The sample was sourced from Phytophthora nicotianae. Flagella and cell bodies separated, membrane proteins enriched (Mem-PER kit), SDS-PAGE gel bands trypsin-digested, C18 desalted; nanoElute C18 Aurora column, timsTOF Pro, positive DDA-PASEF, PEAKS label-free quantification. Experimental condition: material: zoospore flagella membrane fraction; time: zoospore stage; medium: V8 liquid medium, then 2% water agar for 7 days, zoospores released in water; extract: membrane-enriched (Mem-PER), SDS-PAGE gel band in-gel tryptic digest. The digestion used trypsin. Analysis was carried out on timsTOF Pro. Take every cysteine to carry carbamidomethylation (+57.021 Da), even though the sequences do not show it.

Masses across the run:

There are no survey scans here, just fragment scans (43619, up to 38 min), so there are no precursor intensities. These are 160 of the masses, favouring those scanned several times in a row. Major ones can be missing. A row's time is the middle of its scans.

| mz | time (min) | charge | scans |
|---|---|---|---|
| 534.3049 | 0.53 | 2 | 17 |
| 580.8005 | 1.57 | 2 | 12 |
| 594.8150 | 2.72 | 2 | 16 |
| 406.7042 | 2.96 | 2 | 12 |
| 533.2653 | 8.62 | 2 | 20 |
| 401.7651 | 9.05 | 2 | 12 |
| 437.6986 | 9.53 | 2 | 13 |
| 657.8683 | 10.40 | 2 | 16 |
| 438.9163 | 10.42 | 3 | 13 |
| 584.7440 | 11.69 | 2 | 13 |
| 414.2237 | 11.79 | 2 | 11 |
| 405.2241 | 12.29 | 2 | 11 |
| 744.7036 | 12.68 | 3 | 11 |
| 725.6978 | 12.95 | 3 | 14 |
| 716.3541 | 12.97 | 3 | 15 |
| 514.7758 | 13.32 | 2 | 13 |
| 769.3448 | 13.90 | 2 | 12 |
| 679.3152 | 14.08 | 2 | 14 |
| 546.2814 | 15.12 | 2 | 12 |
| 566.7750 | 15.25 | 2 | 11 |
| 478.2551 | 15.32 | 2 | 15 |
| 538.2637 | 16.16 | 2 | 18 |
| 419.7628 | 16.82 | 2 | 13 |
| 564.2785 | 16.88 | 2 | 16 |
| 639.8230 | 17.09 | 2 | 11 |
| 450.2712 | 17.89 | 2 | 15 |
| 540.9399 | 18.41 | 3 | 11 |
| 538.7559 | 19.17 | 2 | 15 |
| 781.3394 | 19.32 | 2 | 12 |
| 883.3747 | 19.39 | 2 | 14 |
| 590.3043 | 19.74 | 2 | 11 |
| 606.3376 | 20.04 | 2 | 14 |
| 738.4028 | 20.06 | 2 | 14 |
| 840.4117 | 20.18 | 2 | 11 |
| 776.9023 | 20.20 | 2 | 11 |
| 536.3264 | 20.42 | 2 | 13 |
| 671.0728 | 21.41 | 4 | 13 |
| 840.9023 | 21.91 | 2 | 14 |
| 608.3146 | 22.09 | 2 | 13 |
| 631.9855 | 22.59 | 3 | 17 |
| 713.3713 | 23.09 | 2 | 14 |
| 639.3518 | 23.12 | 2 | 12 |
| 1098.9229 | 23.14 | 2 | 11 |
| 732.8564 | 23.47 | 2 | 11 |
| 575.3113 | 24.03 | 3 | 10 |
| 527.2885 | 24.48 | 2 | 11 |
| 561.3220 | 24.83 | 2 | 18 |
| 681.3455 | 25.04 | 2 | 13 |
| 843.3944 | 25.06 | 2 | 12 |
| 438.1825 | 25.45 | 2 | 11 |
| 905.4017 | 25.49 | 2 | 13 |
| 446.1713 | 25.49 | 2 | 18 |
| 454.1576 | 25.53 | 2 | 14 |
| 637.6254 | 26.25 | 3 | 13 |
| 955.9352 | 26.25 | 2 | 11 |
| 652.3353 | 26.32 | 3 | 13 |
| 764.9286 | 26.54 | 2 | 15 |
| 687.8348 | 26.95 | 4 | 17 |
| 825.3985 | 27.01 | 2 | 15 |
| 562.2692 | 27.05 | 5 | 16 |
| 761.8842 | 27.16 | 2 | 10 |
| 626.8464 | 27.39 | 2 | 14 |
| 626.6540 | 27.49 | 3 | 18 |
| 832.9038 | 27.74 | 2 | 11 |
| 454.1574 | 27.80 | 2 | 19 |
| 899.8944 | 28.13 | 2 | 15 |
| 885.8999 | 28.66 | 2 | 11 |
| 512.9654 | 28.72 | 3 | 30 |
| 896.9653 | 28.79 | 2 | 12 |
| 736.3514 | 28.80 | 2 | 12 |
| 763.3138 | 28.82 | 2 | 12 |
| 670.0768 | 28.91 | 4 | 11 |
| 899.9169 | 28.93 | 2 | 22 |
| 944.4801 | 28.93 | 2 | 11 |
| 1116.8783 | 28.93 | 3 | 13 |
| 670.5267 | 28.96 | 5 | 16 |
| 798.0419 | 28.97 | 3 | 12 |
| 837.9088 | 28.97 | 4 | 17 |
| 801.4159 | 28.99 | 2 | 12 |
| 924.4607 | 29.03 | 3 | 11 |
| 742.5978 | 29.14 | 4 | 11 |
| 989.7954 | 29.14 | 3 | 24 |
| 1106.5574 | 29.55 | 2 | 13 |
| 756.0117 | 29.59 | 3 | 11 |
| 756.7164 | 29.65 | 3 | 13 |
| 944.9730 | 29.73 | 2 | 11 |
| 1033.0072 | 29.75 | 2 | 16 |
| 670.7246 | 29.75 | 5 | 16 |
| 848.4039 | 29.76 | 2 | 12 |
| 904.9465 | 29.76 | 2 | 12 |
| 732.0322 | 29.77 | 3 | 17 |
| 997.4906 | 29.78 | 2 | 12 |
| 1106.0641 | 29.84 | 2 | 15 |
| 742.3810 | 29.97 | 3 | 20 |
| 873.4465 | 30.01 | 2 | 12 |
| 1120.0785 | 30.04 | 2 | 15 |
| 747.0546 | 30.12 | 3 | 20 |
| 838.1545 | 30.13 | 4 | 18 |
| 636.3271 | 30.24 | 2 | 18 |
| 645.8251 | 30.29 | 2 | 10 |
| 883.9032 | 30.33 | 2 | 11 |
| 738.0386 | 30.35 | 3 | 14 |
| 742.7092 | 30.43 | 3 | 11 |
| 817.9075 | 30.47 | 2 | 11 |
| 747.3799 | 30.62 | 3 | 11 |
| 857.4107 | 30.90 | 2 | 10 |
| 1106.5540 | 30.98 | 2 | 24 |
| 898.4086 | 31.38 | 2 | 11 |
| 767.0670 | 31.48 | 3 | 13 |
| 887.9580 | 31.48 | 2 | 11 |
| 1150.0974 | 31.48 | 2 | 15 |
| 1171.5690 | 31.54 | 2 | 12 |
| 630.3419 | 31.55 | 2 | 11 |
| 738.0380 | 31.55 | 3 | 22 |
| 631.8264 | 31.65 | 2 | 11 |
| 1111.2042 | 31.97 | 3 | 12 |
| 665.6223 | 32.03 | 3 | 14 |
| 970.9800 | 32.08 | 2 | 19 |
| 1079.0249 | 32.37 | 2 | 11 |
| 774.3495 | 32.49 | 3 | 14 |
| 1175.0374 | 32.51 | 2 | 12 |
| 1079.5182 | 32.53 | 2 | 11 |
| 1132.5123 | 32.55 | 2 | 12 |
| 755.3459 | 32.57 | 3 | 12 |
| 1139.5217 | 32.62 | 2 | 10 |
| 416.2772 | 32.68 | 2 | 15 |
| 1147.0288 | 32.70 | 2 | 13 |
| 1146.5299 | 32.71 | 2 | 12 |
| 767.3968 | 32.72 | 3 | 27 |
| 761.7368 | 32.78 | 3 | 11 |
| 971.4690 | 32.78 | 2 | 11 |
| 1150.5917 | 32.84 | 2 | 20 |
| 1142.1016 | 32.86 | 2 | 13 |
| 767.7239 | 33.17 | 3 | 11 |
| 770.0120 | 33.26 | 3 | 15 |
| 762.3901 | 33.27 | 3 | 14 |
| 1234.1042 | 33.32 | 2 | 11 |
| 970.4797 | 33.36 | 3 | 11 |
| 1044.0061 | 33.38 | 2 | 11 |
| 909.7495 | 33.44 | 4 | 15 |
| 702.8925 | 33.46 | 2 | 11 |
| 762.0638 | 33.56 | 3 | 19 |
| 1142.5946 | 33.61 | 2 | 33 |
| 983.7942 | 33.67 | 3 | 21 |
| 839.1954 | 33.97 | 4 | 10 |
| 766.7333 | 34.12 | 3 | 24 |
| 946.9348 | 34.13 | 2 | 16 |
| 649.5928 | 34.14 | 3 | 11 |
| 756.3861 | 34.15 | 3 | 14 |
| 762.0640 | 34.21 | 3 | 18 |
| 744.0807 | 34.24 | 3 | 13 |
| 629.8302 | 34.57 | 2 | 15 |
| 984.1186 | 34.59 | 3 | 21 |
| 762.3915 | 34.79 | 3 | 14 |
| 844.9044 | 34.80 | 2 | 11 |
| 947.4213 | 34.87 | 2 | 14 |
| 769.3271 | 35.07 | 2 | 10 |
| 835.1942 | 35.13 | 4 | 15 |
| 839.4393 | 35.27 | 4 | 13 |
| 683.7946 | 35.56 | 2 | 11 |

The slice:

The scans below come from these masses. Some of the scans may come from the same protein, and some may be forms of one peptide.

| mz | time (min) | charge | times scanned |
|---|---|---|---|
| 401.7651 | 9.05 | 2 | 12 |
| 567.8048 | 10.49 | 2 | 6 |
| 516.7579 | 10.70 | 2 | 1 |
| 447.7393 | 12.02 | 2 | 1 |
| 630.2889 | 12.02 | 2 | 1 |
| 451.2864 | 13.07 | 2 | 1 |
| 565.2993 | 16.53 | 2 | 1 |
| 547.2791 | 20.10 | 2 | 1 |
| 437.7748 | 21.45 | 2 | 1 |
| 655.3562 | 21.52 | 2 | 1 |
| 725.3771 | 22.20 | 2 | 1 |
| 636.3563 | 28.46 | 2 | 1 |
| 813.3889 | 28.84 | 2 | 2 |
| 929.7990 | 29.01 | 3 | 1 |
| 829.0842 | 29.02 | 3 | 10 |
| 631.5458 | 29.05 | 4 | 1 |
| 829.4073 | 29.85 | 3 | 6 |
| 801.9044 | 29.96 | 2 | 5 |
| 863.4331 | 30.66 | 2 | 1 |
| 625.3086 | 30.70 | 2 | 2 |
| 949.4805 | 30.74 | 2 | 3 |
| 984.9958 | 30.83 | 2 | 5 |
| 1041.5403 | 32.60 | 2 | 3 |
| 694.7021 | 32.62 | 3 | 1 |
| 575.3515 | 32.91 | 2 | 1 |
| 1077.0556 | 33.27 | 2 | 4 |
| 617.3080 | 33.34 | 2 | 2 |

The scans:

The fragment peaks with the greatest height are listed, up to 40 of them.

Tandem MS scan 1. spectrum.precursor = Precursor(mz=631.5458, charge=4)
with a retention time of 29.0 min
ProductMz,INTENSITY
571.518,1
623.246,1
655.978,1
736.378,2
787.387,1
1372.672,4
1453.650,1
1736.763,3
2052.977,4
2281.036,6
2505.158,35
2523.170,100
Peaks accounted for: 736.378 y13++, 787.387 y7+, 1372.672 y12+, 1736.763 b15+, 2281.036 y20+
Suggested sequence: EIDISNQVDVSNLRDPETDAVR with a calcium ion in place of two protons (+37.947 Da); the site is not settled [40%]
Source protein: Cytochrome b-c1 complex subunit Rieske, mitochondrial (AM587_10011233, W2M1B7), if the peptide is right

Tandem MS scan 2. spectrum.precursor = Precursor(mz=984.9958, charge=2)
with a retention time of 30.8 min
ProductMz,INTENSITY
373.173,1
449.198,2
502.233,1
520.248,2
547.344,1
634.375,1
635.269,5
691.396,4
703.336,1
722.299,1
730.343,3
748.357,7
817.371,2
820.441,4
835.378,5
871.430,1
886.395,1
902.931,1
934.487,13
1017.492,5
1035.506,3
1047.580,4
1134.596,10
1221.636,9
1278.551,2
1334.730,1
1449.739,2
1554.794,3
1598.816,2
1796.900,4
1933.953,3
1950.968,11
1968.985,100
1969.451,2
Peaks accounted for: 373.173 b4+, 502.233 b5-H2O+, 520.248 b5+, 547.344 y5+, 634.375 y6+, 635.269 b6+, 691.396 y7+, 730.343 b7-H2O+, 748.357 b7+, 817.371 b8-H2O+, 820.441 y8+, 835.378 b8+, 934.487 y9+, 1017.492 b10-H2O+, 1035.506 b10+, 1047.580 y10+, 1134.596 y11+, 1221.636 y12+, 1334.730 y13+, 1449.739 y14+, 1796.900 y17+, 1968.985 precursor+
Suggested sequence: ATAEFDLSSINEGSTVTVK [99%]
Source protein: Cytochrome b-c1 complex subunit Rieske, mitochondrial (AM587_10011233, W2M1B7)

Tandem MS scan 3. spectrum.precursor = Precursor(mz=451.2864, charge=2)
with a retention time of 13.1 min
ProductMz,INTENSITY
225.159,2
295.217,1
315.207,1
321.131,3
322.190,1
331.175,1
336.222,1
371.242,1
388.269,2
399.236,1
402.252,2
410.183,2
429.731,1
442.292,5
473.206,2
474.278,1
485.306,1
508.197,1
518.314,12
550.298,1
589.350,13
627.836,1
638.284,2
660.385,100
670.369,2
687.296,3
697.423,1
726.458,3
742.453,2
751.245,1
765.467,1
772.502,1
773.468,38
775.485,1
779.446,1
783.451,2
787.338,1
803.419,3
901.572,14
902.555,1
Peaks accounted for: 225.159 b2-NH3+, 295.217 b3-H2O+, 371.242 y3+, 518.314 y4+, 589.350 y5+, 660.385 y6+, 773.468 y7+, 901.572 precursor+
Suggested sequence: KIAAFVPR [99%]
Source protein: 40S ribosomal protein S23 (AM587_10005545, A0A0W8DJX0)

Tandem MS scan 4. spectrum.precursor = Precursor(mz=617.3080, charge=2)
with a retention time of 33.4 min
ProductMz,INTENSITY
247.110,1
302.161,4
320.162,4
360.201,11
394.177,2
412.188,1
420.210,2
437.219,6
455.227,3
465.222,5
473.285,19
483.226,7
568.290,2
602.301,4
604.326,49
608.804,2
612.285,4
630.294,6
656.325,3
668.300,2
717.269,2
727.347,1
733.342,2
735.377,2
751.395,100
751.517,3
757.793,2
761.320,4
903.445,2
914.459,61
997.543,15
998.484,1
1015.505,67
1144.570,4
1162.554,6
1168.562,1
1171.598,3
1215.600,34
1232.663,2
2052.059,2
Peaks accounted for: 320.162 b3+, 360.201 y4+, 394.177 internal FTY-H2O, 412.188 internal FTY, 473.285 y5+, 483.226 b4+, 602.301 a5+, 604.326 y6+, 612.285 b5-H2O+, 630.294 b5+, 751.395 y7+, 914.459 y8+, 998.484 y9-NH3+, 1015.505 y9+, 1144.570 y10-H2O+
Suggested sequence: AFTYFMLGGAR [99%]
Source protein: Cytochrome b-c1 complex subunit Rieske, mitochondrial (AM587_10011233, W2M1B7)

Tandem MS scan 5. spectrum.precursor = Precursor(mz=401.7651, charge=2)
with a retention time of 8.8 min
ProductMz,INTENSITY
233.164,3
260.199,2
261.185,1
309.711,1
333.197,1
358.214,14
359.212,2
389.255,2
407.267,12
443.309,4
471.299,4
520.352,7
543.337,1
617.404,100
Peaks accounted for: 260.199 y2+, 358.214 internal PIF, 389.255 y3-H2O+, 407.267 y3+, 471.299 internal PIFI, 520.352 y4+, 543.337 b5+, 617.404 y5+
Suggested sequence: GKPIFIK [99%]
Source protein: Cytochrome b-c1 complex subunit Rieske, mitochondrial (AM587_10011233, W2M1B7)

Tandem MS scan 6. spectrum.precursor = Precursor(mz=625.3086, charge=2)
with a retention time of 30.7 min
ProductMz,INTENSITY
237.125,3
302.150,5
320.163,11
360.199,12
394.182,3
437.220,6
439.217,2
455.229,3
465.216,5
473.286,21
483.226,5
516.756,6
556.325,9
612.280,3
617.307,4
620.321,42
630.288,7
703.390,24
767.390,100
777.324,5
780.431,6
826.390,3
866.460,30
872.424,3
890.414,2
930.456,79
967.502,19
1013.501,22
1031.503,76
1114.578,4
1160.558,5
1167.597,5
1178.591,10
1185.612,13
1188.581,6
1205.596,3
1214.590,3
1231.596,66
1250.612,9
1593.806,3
Against scan 4, the neutral mass is about 16.00 Da heavier. Shared peaks include that scan's b3+, b4+, b5+, y4+ and y5+. Shifted by that mass: that scan's y6+ to 620.321, y7+ to 767.390, y8+ to 930.456, y9+ to 1031.503.
Peaks accounted for: 302.150 b3-H2O+, 320.163 b3+, 360.199 y4+, 455.229 a4+, 465.216 b4-H2O+, 473.286 y5+, 483.226 b4+, 556.325 y6-CH4SO+, 612.280 b5-H2O+, 620.321 y6+, 630.288 b5+, 703.390 y7-CH4SO+, 767.390 y7+, 777.324 b6+, 866.460 y8-CH4SO+, 890.414 b7+, 930.456 y8+, 967.502 y9-CH4SO+, 1013.501 y9-H2O+, 1031.503 y9+, 1114.578 y10-CH4SO+, 1160.558 y10-H2O+
Suggested sequence: AFTYFM(ox)LGGAR [99%]
Source protein: Cytochrome b-c1 complex subunit Rieske, mitochondrial (AM587_10011233, W2M1B7)

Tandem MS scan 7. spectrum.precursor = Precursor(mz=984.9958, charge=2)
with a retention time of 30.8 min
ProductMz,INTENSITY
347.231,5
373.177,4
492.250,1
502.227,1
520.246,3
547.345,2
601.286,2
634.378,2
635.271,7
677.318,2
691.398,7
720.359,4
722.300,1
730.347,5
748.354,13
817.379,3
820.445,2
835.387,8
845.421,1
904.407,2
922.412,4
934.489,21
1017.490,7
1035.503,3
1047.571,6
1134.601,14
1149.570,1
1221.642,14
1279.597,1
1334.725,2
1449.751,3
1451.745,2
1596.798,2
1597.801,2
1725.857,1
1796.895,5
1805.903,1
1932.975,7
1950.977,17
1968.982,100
The same precursor as scan 2 and at about the same time. The peaks in common include scan 2's y8+, y9+, y10+, y11+, y12+, y13+, y14+ and y17+.
Peaks accounted for: 347.231 y3+, 373.177 b4+, 492.250 a5+, 502.227 b5-H2O+, 520.246 b5+, 547.345 y5+, 634.378 y6+, 635.271 b6+, 691.398 y7+, 720.359 a7+, 730.347 b7-H2O+, 748.354 b7+, 817.379 b8-H2O+, 820.445 y8+, 835.387 b8+, 904.407 b9-H2O+, 922.412 b9+, 934.489 y9+, 1017.490 b10-H2O+, 1035.503 b10+, 1047.571 y10+, 1134.601 y11+, 1221.642 y12+, 1334.725 y13+, 1449.751 y14+, 1596.798 y15+, 1597.801 y15+ isotope, 1725.857 y16+, 1796.895 y17+, 1968.982 precursor+
Suggested sequence: ATAEFDLSSINEGSTVTVK [99%]
Source protein: Cytochrome b-c1 complex subunit Rieske, mitochondrial (AM587_10011233, W2M1B7)

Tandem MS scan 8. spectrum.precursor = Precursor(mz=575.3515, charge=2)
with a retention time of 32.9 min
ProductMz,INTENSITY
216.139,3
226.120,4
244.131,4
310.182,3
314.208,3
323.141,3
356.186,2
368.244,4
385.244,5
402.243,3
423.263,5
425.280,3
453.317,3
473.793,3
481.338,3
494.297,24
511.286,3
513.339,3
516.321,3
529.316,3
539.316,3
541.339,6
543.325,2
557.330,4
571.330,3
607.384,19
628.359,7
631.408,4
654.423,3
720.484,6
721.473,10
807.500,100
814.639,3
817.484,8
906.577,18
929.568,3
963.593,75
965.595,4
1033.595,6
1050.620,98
Peaks accounted for: 216.139 a3+, 226.120 b3-H2O+, 244.131 b3+, 310.182 y2+, 314.208 internal SLL, 385.244 internal SLLA, 423.263 y3+, 473.793 y9-NH3++, 494.297 y4+, 543.325 b6+, 607.384 y5+, 807.500 y7+, 906.577 y8+, 963.593 y9+, 1033.595 y10-NH3+, 1050.620 y10+
Suggested sequence: VSGVSLLALYK [99%]
Source protein: 40S ribosomal protein S23 (AM587_10005545, A0A0W8DJX0)

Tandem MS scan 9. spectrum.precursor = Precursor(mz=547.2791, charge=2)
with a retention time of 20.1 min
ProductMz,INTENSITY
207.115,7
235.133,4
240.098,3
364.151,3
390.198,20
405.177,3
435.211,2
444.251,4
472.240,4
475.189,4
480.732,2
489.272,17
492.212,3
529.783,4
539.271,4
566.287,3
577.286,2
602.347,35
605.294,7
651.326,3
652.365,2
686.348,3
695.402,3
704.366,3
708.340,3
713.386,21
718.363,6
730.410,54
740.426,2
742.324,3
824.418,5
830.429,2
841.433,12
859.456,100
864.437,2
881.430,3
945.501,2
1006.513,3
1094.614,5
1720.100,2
Peaks accounted for: 207.115 a2+, 364.151 b3+, 390.198 y3+, 405.177 internal FEQ, 472.240 y4-NH3+, 475.189 b4-NH3+, 489.272 y4+, 492.212 b4+, 602.347 y5+, 605.294 b5+, 686.348 b6-H2O+, 704.366 b6+, 713.386 y6-NH3+, 730.410 y6+, 841.433 y7-H2O+, 859.456 y7+, 1006.513 y8+
Suggested sequence: SFEQLVNEK [99%]
Source protein: 40S ribosomal protein S23 (AM587_10005545, A0A0W8DJX0)

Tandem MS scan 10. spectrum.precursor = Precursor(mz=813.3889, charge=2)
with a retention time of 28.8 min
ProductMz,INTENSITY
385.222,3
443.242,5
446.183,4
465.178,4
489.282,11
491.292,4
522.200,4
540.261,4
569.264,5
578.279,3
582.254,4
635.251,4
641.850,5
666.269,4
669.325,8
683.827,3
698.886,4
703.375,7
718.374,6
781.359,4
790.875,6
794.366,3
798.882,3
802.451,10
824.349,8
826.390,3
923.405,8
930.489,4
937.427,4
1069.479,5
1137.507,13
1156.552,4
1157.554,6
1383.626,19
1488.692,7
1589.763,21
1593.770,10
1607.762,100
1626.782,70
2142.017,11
Peaks accounted for: 385.222 y3-NH3+, 489.282 y4+, 703.375 y6+, 802.451 y7+, 824.349 b7+, 923.405 b8+, 930.489 y8+, 1137.507 b10+, 1383.626 y12+
Suggested sequence: EIDISNQVDVSNLR with an aluminium ion in place of three protons (+23.958 Da); the site is not settled [40%]
Source protein: Cytochrome b-c1 complex subunit Rieske, mitochondrial (AM587_10011233, W2M1B7), if the peptide is right

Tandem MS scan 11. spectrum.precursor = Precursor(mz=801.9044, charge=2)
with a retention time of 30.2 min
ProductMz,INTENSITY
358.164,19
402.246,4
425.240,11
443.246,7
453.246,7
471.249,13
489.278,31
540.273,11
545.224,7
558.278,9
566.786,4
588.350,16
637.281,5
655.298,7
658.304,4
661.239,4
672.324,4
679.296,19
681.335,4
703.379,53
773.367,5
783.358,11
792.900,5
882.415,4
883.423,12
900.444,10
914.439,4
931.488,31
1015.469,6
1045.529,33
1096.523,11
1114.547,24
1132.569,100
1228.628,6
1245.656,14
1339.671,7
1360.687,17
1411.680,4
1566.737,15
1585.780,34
Peaks accounted for: 358.164 b3+, 402.246 y3+, 453.246 b4-H2O+, 471.249 b4+, 489.278 y4+, 540.273 b5-H2O+, 558.278 b5+, 566.786 y10++, 588.350 y5+, 655.298 b6-NH3+, 672.324 b6+, 703.379 y6+, 783.358 b7-H2O+, 792.900 precursor-H2O++, 882.415 b8-H2O+, 883.423 b8-NH3+, 900.444 b8+, 931.488 y8+, 1015.469 b9+, 1045.529 y9+, 1096.523 b10-H2O+, 1114.547 b10+, 1132.569 y10+, 1228.628 y11-NH3+, 1245.656 y11+, 1360.687 y12+, 1411.680 b13-NH3+
Suggested sequence: EIDISNQ(deam)VDVSNLR [95%]
Source protein: Cytochrome b-c1 complex subunit Rieske, mitochondrial (AM587_10011233, W2M1B7)

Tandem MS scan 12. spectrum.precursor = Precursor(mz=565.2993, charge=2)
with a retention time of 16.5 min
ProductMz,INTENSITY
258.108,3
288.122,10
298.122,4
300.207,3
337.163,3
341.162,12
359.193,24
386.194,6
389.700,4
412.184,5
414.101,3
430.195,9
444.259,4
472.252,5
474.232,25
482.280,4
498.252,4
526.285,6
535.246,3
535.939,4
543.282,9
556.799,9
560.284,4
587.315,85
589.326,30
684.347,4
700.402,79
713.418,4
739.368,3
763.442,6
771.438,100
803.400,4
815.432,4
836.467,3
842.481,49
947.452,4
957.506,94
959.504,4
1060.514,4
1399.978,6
Peaks accounted for: 258.108 internal DAA, 288.122 b3+, 412.184 b5-H2O+, 430.195 b5+, 474.232 y4+, 543.282 b6+, 587.315 y5+, 700.402 y6+, 771.438 y7+, 842.481 y8+, 957.506 y9+
Suggested sequence: ATDAAILDSPR [99%]
Source protein: 40S ribosomal protein S23 (AM587_10005545, A0A0W8DJX0)

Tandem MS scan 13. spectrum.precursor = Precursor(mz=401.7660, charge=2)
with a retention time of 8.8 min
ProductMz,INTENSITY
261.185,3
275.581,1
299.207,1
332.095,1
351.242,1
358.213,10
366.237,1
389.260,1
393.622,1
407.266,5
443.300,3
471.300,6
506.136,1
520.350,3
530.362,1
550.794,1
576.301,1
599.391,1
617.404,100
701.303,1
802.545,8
The same precursor as scan 5 and at about the same time. The peaks in common include that scan's y3+, y4+ and y5+.
Peaks accounted for: 358.213 internal PIF, 407.266 y3+, 471.300 internal PIFI, 520.350 y4+, 617.404 y5+
Suggested sequence: GKPIFIK [90%]
Source protein: Cytochrome b-c1 complex subunit Rieske, mitochondrial (AM587_10011233, W2M1B7)

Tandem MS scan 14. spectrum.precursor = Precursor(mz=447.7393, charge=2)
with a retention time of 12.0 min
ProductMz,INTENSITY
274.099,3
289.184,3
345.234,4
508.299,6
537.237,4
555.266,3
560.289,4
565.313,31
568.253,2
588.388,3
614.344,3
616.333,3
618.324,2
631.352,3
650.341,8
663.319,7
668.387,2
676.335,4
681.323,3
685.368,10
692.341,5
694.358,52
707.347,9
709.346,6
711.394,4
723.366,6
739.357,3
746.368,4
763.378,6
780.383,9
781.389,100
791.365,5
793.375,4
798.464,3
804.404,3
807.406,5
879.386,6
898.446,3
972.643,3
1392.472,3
Peaks accounted for: none
Suggested sequence: no confident match

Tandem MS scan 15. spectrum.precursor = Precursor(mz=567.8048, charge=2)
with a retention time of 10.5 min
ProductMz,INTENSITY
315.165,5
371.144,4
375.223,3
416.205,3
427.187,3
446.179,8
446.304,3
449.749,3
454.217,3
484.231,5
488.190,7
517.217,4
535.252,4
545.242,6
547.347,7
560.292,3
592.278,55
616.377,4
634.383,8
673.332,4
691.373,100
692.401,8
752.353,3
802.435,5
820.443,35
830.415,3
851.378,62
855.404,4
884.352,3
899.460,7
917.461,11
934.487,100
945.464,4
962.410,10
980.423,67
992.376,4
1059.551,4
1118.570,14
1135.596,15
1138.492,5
Against scan 2, the neutral mass is about 834.38 Da lighter. The peaks in common include scan 2's y5+, y6+, y8+ and y9+.
Peaks accounted for: 315.165 b3+, 427.187 b4-NH3+, 446.304 y4+, 547.347 y5+, 616.377 y6-H2O+, 634.383 y6+, 802.435 y8-H2O+, 820.443 y8+, 917.461 y9-NH3+, 934.487 y9+
Suggested sequence: SINEGSTVTVK [99%]
Source protein: Cytochrome b-c1 complex subunit Rieske, mitochondrial (AM587_10011233, W2M1B7)

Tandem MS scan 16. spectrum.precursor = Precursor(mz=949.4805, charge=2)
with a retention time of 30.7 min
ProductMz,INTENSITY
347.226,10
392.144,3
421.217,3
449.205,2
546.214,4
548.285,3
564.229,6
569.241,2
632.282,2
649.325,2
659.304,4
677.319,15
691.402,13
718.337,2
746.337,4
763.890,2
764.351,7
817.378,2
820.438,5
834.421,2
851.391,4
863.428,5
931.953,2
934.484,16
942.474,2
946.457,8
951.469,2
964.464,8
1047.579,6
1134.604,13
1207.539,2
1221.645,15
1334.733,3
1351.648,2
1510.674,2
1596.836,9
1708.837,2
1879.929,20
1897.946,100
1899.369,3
Relative to scan 2, this peptide measures about 71.03 Da lighter. The peaks in common include that scan's y7+, y8+, y9+, y10+, y11+, y12+ and y13+. Moved by the same mass: scan 2's b6+ to 564.229 (b5+ here), b7+ to 677.319 (b6+ here), b8+ to 764.351 (b7+ here), b10+ to 964.464 (b9+ here).
Peaks accounted for: 347.226 y3+, 392.144 internal EFD, 449.205 b4+, 546.214 b5-H2O+, 564.229 b5+, 649.325 a6+, 659.304 b6-H2O+, 677.319 b6+, 691.402 y7+, 746.337 b7-H2O+, 764.351 b7+, 820.438 y8+, 851.391 b8+, 863.428 y16++, 934.484 y9+, 946.457 b9-H2O+, 964.464 b9+, 1047.579 y10+, 1134.604 y11+, 1207.539 b11+, 1221.645 y12+, 1334.733 y13+, 1596.836 y15+, 1708.837 y16-NH3+, 1897.946 precursor+
Suggested sequence: TAEFDLSSINEGSTVTVK [99%]
Source protein: Cytochrome b-c1 complex subunit Rieske, mitochondrial (AM587_10011233, W2M1B7)

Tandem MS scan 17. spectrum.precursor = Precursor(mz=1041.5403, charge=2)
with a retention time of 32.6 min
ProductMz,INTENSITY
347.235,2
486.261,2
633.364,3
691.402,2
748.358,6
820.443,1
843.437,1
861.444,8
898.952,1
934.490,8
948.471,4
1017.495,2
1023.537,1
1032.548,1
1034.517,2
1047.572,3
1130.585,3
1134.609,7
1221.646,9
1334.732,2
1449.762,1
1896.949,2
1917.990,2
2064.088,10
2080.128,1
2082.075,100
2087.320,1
Compared with scan 2, this peptide measures about 113.09 Da heavier. The peaks in common include scan 2's y7+, y8+, y9+, y10+, y11+, y12+, y13+ and y14+. Shifted by that mass: scan 2's b4+ to 486.261 (b5+ here), b6+ to 748.358 (b7+ here), b7+ to 861.444 (b8+ here), b8+ to 948.471 (b9+ here).
Peaks accounted for: 347.235 y3+, 486.261 b5+, 691.402 y7+, 748.358 b7+, 820.443 y8+, 843.437 b8-H2O+, 861.444 b8+, 898.952 y17++, 934.490 y9+, 948.471 b9+, 1017.495 b10-H2O+, 1032.548 precursor-H2O++, 1047.572 y10+, 1130.585 b11-H2O+, 1134.609 y11+, 1221.646 y12+, 1334.732 y13+, 1449.762 y14+, 1917.990 b19-H2O+, 2082.075 precursor+
Suggested sequence: LATAEFDLSSINEGSTVTVK [99%]
Source protein: Cytochrome b-c1 complex subunit Rieske, mitochondrial (AM587_10011233, W2M1B7)

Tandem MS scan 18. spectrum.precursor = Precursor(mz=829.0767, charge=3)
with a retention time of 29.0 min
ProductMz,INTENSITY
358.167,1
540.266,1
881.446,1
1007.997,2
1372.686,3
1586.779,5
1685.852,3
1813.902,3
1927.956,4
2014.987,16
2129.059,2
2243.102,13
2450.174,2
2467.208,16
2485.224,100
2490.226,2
Compared with scan 11, this peptide measures about 882.41 Da heavier. Shifted by that mass, divided by the ion's charge: scan 11's y8+ to 1813.902 (y16+ here), y9+ to 1927.956 (y17+ here), y10+ to 2014.987 (y18+ here), y10++ to 1007.997 (y18++ here), y12+ to 2243.102 (y20+ here).
Peaks accounted for: 540.266 b5-H2O+, 881.446 b8-H2O+, 1007.997 y18++, 1372.686 y12+, 1586.779 y14+, 1685.852 y15+, 1813.902 y16+, 1927.956 y17+, 2014.987 y18+, 2243.102 y20+, 2485.224 precursor+
Suggested sequence: EIDISNQVDVSNLRDPETDAVR [90%]
Source protein: Cytochrome b-c1 complex subunit Rieske, mitochondrial (AM587_10011233, W2M1B7)

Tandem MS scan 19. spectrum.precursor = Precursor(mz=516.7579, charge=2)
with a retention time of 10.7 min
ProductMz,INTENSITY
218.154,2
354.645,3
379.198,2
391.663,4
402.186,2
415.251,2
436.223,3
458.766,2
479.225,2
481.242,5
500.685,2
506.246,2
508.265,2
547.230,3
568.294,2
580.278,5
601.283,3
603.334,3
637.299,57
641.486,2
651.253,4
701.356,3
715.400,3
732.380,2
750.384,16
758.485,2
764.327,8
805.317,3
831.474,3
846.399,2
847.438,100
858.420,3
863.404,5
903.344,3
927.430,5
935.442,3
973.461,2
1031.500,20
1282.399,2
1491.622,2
Peaks accounted for: 379.198 b4-NH3+, 436.223 y4+, 481.242 y10++, 580.278 y6+, 637.299 y7+, 732.380 y8-H2O+, 750.384 y8+, 847.438 y9+
Suggested sequence: ANPLGGSSMAK [90%]
Source protein: 40S ribosomal protein S23 (AM587_10005545, A0A0W8DJX0)

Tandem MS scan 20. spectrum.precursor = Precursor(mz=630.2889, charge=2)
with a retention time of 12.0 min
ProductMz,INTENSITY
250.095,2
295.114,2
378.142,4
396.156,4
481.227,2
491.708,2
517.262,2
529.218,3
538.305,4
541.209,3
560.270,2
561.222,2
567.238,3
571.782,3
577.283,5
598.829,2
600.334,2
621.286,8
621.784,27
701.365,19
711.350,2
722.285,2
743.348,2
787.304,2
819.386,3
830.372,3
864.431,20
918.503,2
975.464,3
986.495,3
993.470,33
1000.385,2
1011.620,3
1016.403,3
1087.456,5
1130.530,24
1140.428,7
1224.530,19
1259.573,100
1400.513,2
Peaks accounted for: 378.142 b3-H2O+, 396.156 b3+, 538.305 y4+, 541.209 b4-H2O+, 621.286 precursor-H2O++, 621.784 precursor-NH3++, 701.365 y5+, 722.285 b5+, 864.431 y6+, 975.464 y7-H2O+, 993.470 y7+, 1130.530 y8+, 1259.573 precursor+
Suggested sequence: EHEYYTYVR [99%]
Source protein: Uncharacterized protein (AM587_10014737, A0A0W8DW22)

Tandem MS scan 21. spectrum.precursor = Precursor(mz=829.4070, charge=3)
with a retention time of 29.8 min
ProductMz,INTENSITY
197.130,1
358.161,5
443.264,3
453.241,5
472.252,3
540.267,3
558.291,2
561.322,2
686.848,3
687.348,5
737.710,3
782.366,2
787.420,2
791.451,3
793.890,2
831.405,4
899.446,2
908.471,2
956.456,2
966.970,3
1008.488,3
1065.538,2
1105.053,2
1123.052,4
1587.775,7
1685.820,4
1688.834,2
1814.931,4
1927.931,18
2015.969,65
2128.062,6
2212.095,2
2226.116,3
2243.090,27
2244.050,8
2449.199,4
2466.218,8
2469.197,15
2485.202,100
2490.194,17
Peaks accounted for: 358.161 b3+, 453.241 b4-H2O+, 472.252 internal SN(deam)LR, 540.267 b5-H2O+, 687.348 y12++, 782.366 b7-H2O+, 899.446 b8+, 956.456 y17-NH3++, 1008.488 y18++, 1587.775 y14+, 2015.969 y18+, 2244.050 y20+
Suggested sequence: EIDISNQVDVSN(deam)LRDPETDAVR [25%] / EIDISNQVDVSNLRDPETDAVR picked at isotope +1 [10%] / EIDISNQVDVSNLRDPETDAVR(cit) [5%]
Source protein: Cytochrome b-c1 complex subunit Rieske, mitochondrial (AM587_10011233, W2M1B7), if the peptide is right

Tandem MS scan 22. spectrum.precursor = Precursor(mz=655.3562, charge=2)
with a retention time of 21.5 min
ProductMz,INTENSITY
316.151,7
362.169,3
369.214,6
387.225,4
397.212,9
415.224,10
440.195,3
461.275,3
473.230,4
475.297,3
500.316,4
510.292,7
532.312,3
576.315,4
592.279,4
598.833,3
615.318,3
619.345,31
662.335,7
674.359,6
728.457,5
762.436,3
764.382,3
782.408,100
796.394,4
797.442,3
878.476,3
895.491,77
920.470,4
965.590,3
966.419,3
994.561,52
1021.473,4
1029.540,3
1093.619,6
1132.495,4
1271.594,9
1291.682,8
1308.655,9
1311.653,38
Peaks accounted for: 316.151 b3+, 387.225 a4+, 397.212 b4-H2O+, 415.224 b4+, 461.275 y4+, 475.297 internal VVLY, 510.292 b5-H2O+, 532.312 y5+, 619.345 y6+, 782.408 y7+, 878.476 y8-NH3+, 895.491 y8+, 994.561 y9+, 1093.619 y10+
Suggested sequence: ESVVLYSASQVK [99%]
Source protein: Uncharacterized protein (AM587_10014737, A0A0W8DW22)

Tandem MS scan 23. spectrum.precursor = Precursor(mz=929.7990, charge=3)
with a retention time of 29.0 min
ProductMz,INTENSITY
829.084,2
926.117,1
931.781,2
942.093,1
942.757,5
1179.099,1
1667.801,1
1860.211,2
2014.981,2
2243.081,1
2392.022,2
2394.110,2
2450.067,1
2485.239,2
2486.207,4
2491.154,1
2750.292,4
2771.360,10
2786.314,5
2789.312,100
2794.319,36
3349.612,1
Peaks accounted for: 1179.099 y21++, 2486.207 y22+
Suggested sequence: TAKEIDISNQVDVSN(deam)LRDPETDAVR picked at isotope +1 [15%] / TAKEIDISN(deam)QVDVSNLRDPETDAVR picked at isotope +1 [15%] / TAKEIDISNQ(deam)VDVSNLRDPETDAVR picked at isotope +1 [5%]
Source protein: Cytochrome b-c1 complex subunit Rieske, mitochondrial (AM587_10011233, W2M1B7), if the peptide is right

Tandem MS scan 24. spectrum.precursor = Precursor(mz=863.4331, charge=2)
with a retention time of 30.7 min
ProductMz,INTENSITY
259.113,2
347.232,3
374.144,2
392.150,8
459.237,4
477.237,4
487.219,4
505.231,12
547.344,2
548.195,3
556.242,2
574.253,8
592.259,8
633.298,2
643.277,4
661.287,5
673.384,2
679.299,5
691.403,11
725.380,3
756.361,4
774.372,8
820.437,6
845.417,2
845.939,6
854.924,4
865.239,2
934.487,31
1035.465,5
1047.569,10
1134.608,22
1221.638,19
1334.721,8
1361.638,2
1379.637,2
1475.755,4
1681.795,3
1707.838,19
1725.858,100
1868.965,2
Relative to scan 16, this peptide measures about 172.09 Da lighter. Shared peaks include scan 16's y3+, y7+, y8+, y9+, y10+, y11+, y12+ and y13+. Shifted by that mass: scan 16's b6+ to 505.231 (b4+ here), b7+ to 592.259 (b5+ here), b8+ to 679.299 (b6+ here), b11+ to 1035.465 (b9+ here).
Peaks accounted for: 347.232 y3+, 392.150 b3+, 459.237 y9-NH3++, 477.237 a4+, 487.219 b4-H2O+, 505.231 b4+, 547.344 y5+, 574.253 b5-H2O+, 592.259 b5+, 661.287 b6-H2O+, 673.384 y7-H2O+, 679.299 b6+, 691.403 y7+, 725.380 y14++, 774.372 b7-H2O+, 820.437 y8+, 854.924 precursor-NH3++, 934.487 y9+, 1035.465 b9+, 1047.569 y10+, 1134.608 y11+, 1221.638 y12+, 1334.721 y13+, 1361.638 b13-H2O+, 1379.637 b13+, 1725.858 precursor+
Suggested sequence: EFDLSSINEGSTVTVK [99%]
Source protein: Cytochrome b-c1 complex subunit Rieske, mitochondrial (AM587_10011233, W2M1B7)

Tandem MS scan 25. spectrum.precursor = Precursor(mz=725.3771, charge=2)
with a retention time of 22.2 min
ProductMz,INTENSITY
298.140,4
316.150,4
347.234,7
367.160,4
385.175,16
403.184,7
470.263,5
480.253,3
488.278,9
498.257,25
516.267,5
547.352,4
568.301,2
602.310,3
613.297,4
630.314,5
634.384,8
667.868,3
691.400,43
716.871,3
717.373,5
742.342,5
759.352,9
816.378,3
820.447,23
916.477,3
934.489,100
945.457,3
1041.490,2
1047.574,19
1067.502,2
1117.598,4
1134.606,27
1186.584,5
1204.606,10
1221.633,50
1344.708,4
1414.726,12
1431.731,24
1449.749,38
Against scan 24, the neutral mass is about 276.11 Da lighter. Recurring here: scan 24's y3+, y5+, y7+, y8+, y9+, y10+, y11+ and y12+. Moved by the same mass: that scan's b5+ to 316.150 (b3+ here), b6+ to 403.184 (b4+ here), b9+ to 759.352 (b7+ here).
Peaks accounted for: 298.140 b3-H2O+, 316.150 b3+, 347.234 y3+, 385.175 b4-H2O+, 403.184 b4+, 488.278 a5+, 498.257 b5-H2O+, 516.267 b5+, 547.352 y5+, 602.310 y12-H2O++, 613.297 b6-NH3+, 630.314 b6+, 634.384 y6+, 667.868 y13++, 691.400 y7+, 716.871 precursor-NH3++, 742.342 b7-NH3+, 759.352 b7+, 816.378 b8+, 820.447 y8+, 916.477 y9-H2O+, 934.489 y9+, 1047.574 y10+, 1117.598 y11-NH3+, 1134.606 y11+, 1186.584 b12-H2O+, 1204.606 y12-NH3+, 1221.633 y12+, 1449.749 precursor+
Suggested sequence: DLSSINEGSTVTVK [99%]
Source protein: Cytochrome b-c1 complex subunit Rieske, mitochondrial (AM587_10011233, W2M1B7)

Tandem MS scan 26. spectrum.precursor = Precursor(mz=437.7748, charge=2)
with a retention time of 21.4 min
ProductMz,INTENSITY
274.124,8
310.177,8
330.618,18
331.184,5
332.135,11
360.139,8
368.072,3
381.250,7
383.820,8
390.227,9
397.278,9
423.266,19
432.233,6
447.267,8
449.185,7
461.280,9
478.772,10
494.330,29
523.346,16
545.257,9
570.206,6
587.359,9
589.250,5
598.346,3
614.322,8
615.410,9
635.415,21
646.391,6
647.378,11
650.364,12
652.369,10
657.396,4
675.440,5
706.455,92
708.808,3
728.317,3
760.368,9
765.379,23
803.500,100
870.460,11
Peaks accounted for: 310.177 y2+, 381.250 internal PALV, 423.266 y3+, 635.415 y5+, 657.396 internal PALVIY, 706.455 y6+, 803.500 y7+
Suggested sequence: APALVIYK [98%]
Source protein: 40S ribosomal protein S23 (AM587_10005545, A0A0W8DJX0)

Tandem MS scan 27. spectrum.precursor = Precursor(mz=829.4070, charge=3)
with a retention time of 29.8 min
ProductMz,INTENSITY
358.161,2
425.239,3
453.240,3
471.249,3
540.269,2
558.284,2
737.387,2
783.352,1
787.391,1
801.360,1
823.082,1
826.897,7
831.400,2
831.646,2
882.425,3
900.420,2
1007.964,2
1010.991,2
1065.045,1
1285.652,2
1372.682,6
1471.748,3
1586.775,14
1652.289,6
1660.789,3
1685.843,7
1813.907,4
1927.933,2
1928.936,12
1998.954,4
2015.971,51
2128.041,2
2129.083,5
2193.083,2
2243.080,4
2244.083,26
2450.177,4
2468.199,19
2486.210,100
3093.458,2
Against scan 18, this peptide measures about 0.99 Da heavier. The peaks in common include scan 18's y12+, y14+, y15+ and y16+. Shifted by that mass: scan 18's y17+ to 1928.936, y18+ to 2015.971, y20+ to 2244.083.
Peaks accounted for: 358.161 b3+, 453.240 b4-H2O+, 471.249 b4+, 540.269 b5-H2O+, 558.284 b5+, 783.352 b7-H2O+, 787.391 y7+, 801.360 b7+, 882.425 b8-H2O+, 900.420 b8+, 1065.045 y19++, 1285.652 y11+, 1372.682 y12+, 1471.748 y13+, 1586.775 y14+, 1685.843 y15+, 1813.907 y16+, 1928.936 y17+, 1998.954 y18-NH3+, 2015.971 y18+, 2129.083 y19+, 2244.083 y20+, 2486.210 precursor+
Suggested sequence: EIDISN(deam)QVDVSNLRDPETDAVR [80%] / EIDISNQ(deam)VDVSNLRDPETDAVR [15%]
Too few site-determining ions to place the modification firmly.
Source protein: Cytochrome b-c1 complex subunit Rieske, mitochondrial (AM587_10011233, W2M1B7)

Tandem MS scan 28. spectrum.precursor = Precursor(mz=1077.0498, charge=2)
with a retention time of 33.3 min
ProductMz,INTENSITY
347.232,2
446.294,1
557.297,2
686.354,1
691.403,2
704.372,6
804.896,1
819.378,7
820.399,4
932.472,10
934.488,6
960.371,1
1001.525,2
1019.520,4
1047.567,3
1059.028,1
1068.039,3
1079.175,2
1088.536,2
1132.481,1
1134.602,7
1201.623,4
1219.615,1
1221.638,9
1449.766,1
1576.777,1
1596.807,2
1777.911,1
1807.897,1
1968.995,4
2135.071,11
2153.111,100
Compared with scan 17, this peptide measures about 71.02 Da heavier. The peaks in common include that scan's y3+, y7+, y9+, y10+, y11+, y12+ and y14+. Shifted by that mass: that scan's b7+ to 819.378 (b8+ here), b8+ to 932.472 (b9+ here).
Peaks accounted for: 347.232 y3+, 446.294 y4+, 557.297 b6+, 686.354 b7-H2O+, 691.403 y7+, 704.372 b7+, 819.378 b8+, 932.472 b9+, 934.488 y9+, 1019.520 b10+, 1047.567 y10+, 1068.039 precursor-H2O++, 1088.536 b11-H2O+, 1134.602 y11+, 1201.623 b12-H2O+, 1219.615 b12+, 1221.638 y12+, 1449.766 y14+, 1596.807 y15+, 1968.995 y19+, 2153.111 precursor+
Suggested sequence: ALATAEFDLSSINEGSTVTVK [99%]
Source protein: Cytochrome b-c1 complex subunit Rieske, mitochondrial (AM587_10011233, W2M1B7)

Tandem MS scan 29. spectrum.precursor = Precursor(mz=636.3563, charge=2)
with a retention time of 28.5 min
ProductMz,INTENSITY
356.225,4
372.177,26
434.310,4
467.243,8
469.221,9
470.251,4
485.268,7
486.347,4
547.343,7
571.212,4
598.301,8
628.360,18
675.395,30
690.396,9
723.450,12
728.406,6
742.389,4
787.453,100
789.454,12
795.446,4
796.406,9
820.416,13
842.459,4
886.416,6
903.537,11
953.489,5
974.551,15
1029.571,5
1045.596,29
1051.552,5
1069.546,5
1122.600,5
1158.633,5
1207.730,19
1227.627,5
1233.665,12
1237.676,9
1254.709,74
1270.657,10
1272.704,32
Peaks accounted for: 372.177 b3+, 467.243 b4-H2O+, 485.268 b4+, 486.347 y4+, 690.396 y6+, 723.450 y7-CH4SO+, 787.453 y7+, 1029.571 y9+, 1158.633 y10+
Suggested sequence: IEELPGM(ox)VVLR [65%] / IEELP(ox)GMVVLR [5%]
Too few site-determining ions to place the modification firmly.
Source protein: 40S ribosomal protein S23 (AM587_10005545, A0A0W8DJX0), if the peptide is right

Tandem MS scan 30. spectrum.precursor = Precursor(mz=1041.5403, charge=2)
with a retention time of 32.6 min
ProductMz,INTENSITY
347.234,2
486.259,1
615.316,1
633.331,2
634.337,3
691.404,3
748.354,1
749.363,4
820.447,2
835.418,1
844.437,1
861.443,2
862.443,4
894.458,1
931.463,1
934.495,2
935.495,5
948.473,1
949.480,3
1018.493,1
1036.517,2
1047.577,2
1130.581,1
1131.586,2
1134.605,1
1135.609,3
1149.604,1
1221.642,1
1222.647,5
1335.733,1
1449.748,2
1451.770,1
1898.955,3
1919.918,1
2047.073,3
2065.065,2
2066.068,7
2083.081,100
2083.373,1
The same precursor as scan 17 and at about the same time. The peaks in common include that scan's y3+, y7+, y8+, y9+, y10+, y11+, y12+ and y14+.
Peaks accounted for: 347.234 y3+, 486.259 b5+, 615.316 b6-H2O+, 633.331 b6+, 691.404 y7+, 748.354 b7+, 820.447 y8+, 861.443 b8+, 934.495 y9+, 948.473 b9+, 949.480 y18++, 1047.577 y10+, 1130.581 b11-H2O+, 1134.605 y11+, 1221.642 y12+, 1449.748 y14+
Suggested sequence: LATAEFDLSSINEGSTVTVK [90%]
Source protein: Cytochrome b-c1 complex subunit Rieske, mitochondrial (AM587_10011233, W2M1B7)

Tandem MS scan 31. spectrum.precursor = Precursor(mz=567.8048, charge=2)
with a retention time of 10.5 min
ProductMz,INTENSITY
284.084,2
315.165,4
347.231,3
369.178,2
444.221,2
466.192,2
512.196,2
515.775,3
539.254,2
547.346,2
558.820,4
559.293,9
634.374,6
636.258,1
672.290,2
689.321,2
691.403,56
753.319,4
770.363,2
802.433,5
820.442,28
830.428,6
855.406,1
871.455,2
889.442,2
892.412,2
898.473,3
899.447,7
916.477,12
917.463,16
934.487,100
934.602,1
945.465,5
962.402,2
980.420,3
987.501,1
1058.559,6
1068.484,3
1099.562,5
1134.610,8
The same precursor as scan 15 and at about the same time. Recurring here: that scan's b3+, y5+, y6+, y8+ and y9+.
Peaks accounted for: 315.165 b3+, 347.231 y3+, 515.775 y10-NH3++, 547.346 y5+, 559.293 precursor-NH3++, 634.374 y6+, 672.290 b7-NH3+, 689.321 b7+, 691.403 y7+, 770.363 b8-H2O+, 802.433 y8-H2O+, 820.442 y8+, 889.442 b9+, 916.477 y9-H2O+, 917.463 y9-NH3+, 934.487 y9+, 1134.610 precursor+
Suggested sequence: SINEGSTVTVK [99%]
Source protein: Cytochrome b-c1 complex subunit Rieske, mitochondrial (AM587_10011233, W2M1B7)

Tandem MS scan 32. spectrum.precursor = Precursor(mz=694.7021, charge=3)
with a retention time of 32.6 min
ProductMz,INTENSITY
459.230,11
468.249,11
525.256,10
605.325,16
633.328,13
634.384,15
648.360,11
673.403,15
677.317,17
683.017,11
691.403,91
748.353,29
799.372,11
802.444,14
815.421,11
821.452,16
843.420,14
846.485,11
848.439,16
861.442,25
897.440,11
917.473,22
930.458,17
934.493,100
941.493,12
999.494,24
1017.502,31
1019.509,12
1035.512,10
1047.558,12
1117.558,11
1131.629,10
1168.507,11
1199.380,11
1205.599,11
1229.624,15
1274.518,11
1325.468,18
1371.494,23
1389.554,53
The same neutral mass as scan 17, at another charge and at about the same time. Recurring here: that scan's b7+, b8+, y7+, y9+ and y10+.
Peaks accounted for: 459.230 y9-NH3++, 468.249 b5-H2O+, 633.328 b6+, 634.384 y6+, 673.403 y7-H2O+, 691.403 y7+, 748.353 b7+, 802.444 y8-H2O+, 843.420 b8-H2O+, 861.442 b8+, 917.473 y9-NH3+, 930.458 b9-H2O+, 934.493 y9+, 1017.502 b10-H2O+, 1035.512 b10+, 1047.558 y10+
Suggested sequence: LATAEFDLSSINEGSTVTVK [90%]
Source protein: Cytochrome b-c1 complex subunit Rieske, mitochondrial (AM587_10011233, W2M1B7)

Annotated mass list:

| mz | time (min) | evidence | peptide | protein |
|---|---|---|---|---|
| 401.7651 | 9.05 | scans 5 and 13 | GKPIFIK | Cytochrome b-c1 complex subunit Rieske, mitochondrial (W2M1B7) |
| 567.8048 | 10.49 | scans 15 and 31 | SINEGSTVTVK | Cytochrome b-c1 complex subunit Rieske, mitochondrial (W2M1B7) |
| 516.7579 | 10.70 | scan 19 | ANPLGGSSMAK | 40S ribosomal protein S23 (A0A0W8DJX0) |
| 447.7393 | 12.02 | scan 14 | no label | - |
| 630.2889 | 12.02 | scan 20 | EHEYYTYVR | Uncharacterized protein (A0A0W8DW22) |
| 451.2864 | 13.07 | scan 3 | KIAAFVPR | 40S ribosomal protein S23 (A0A0W8DJX0) |
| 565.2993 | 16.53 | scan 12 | ATDAAILDSPR | 40S ribosomal protein S23 (A0A0W8DJX0) |
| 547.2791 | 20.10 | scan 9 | SFEQLVNEK | 40S ribosomal protein S23 (A0A0W8DJX0) |
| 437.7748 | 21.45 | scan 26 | APALVIYK | 40S ribosomal protein S23 (A0A0W8DJX0) |
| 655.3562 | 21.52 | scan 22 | ESVVLYSASQVK | Uncharacterized protein (A0A0W8DW22) |
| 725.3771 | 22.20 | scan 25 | DLSSINEGSTVTVK | Cytochrome b-c1 complex subunit Rieske, mitochondrial (W2M1B7) |
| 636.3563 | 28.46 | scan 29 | IEELPGM(ox)VVLR (uncertain) | 40S ribosomal protein S23 (A0A0W8DJX0), if the peptide is right |
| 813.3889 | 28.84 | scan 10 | EIDISNQVDVSNLR with an aluminium ion in place of three protons (+23.958 Da); the site is not settled (only a guess) | Cytochrome b-c1 complex subunit Rieske, mitochondrial (W2M1B7), if the peptide is right |
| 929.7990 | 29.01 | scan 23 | TAKEIDISNQVDVSN(deam)LRDPETDAVR picked at isotope +1 (only a guess) | Cytochrome b-c1 complex subunit Rieske, mitochondrial (W2M1B7), if the peptide is right |
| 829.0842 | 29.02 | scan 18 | EIDISNQVDVSNLRDPETDAVR | Cytochrome b-c1 complex subunit Rieske, mitochondrial (W2M1B7) |
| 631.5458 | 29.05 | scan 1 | EIDISNQVDVSNLRDPETDAVR and a calcium ion in place of two protons (+37.947 Da), position not fixed by the fragments (only a guess) | Cytochrome b-c1 complex subunit Rieske, mitochondrial (W2M1B7), if the peptide is right |
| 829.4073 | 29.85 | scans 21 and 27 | EIDISN(deam)QVDVSNLRDPETDAVR (site uncertain) | Cytochrome b-c1 complex subunit Rieske, mitochondrial (W2M1B7) |
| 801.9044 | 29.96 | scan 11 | EIDISNQ(deam)VDVSNLR | Cytochrome b-c1 complex subunit Rieske, mitochondrial (W2M1B7) |
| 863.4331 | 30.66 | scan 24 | EFDLSSINEGSTVTVK | Cytochrome b-c1 complex subunit Rieske, mitochondrial (W2M1B7) |
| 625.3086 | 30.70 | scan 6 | AFTYFM(ox)LGGAR | Cytochrome b-c1 complex subunit Rieske, mitochondrial (W2M1B7) |
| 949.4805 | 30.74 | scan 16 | TAEFDLSSINEGSTVTVK | Cytochrome b-c1 complex subunit Rieske, mitochondrial (W2M1B7) |
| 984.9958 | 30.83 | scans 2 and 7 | ATAEFDLSSINEGSTVTVK | Cytochrome b-c1 complex subunit Rieske, mitochondrial (W2M1B7) |
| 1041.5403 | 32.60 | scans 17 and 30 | LATAEFDLSSINEGSTVTVK | Cytochrome b-c1 complex subunit Rieske, mitochondrial (W2M1B7) |
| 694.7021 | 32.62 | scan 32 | LATAEFDLSSINEGSTVTVK | Cytochrome b-c1 complex subunit Rieske, mitochondrial (W2M1B7) |
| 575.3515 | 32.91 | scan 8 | VSGVSLLALYK | 40S ribosomal protein S23 (A0A0W8DJX0) |
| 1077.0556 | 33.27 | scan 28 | ALATAEFDLSSINEGSTVTVK | Cytochrome b-c1 complex subunit Rieske, mitochondrial (W2M1B7) |
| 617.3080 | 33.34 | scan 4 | AFTYFMLGGAR | Cytochrome b-c1 complex subunit Rieske, mitochondrial (W2M1B7) |

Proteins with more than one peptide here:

- Scans 2, 4, 5, 6, 7, 11, 13, 15, 16, 17, 18, 24, 25, 27, 28, 30, 31 and 32: 11 peptides of Cytochrome b-c1 complex subunit Rieske, mitochondrial (AM587_10011233, W2M1B7). These scans cover residues 53-63, 89-109, 112-118 and 124-145 of its 215 residues. Scans 1, 10, 21 and 23 may belong here too.
- Scans 3, 8, 9, 12, 19 and 26: 6 peptides of 40S ribosomal protein S23 (AM587_10005545, A0A0W8DJX0). These scans cover residues 102-109, 127-137, 164-172, 788-798, 830-837 and 875-885 of its 893 residues. Scan 29 may belong here too.
- Scans 20 and 22: 2 peptides of Uncharacterized protein (AM587_10014737, A0A0W8DW22). These scans cover residues 28-39 and 82-90 of its 111 residues.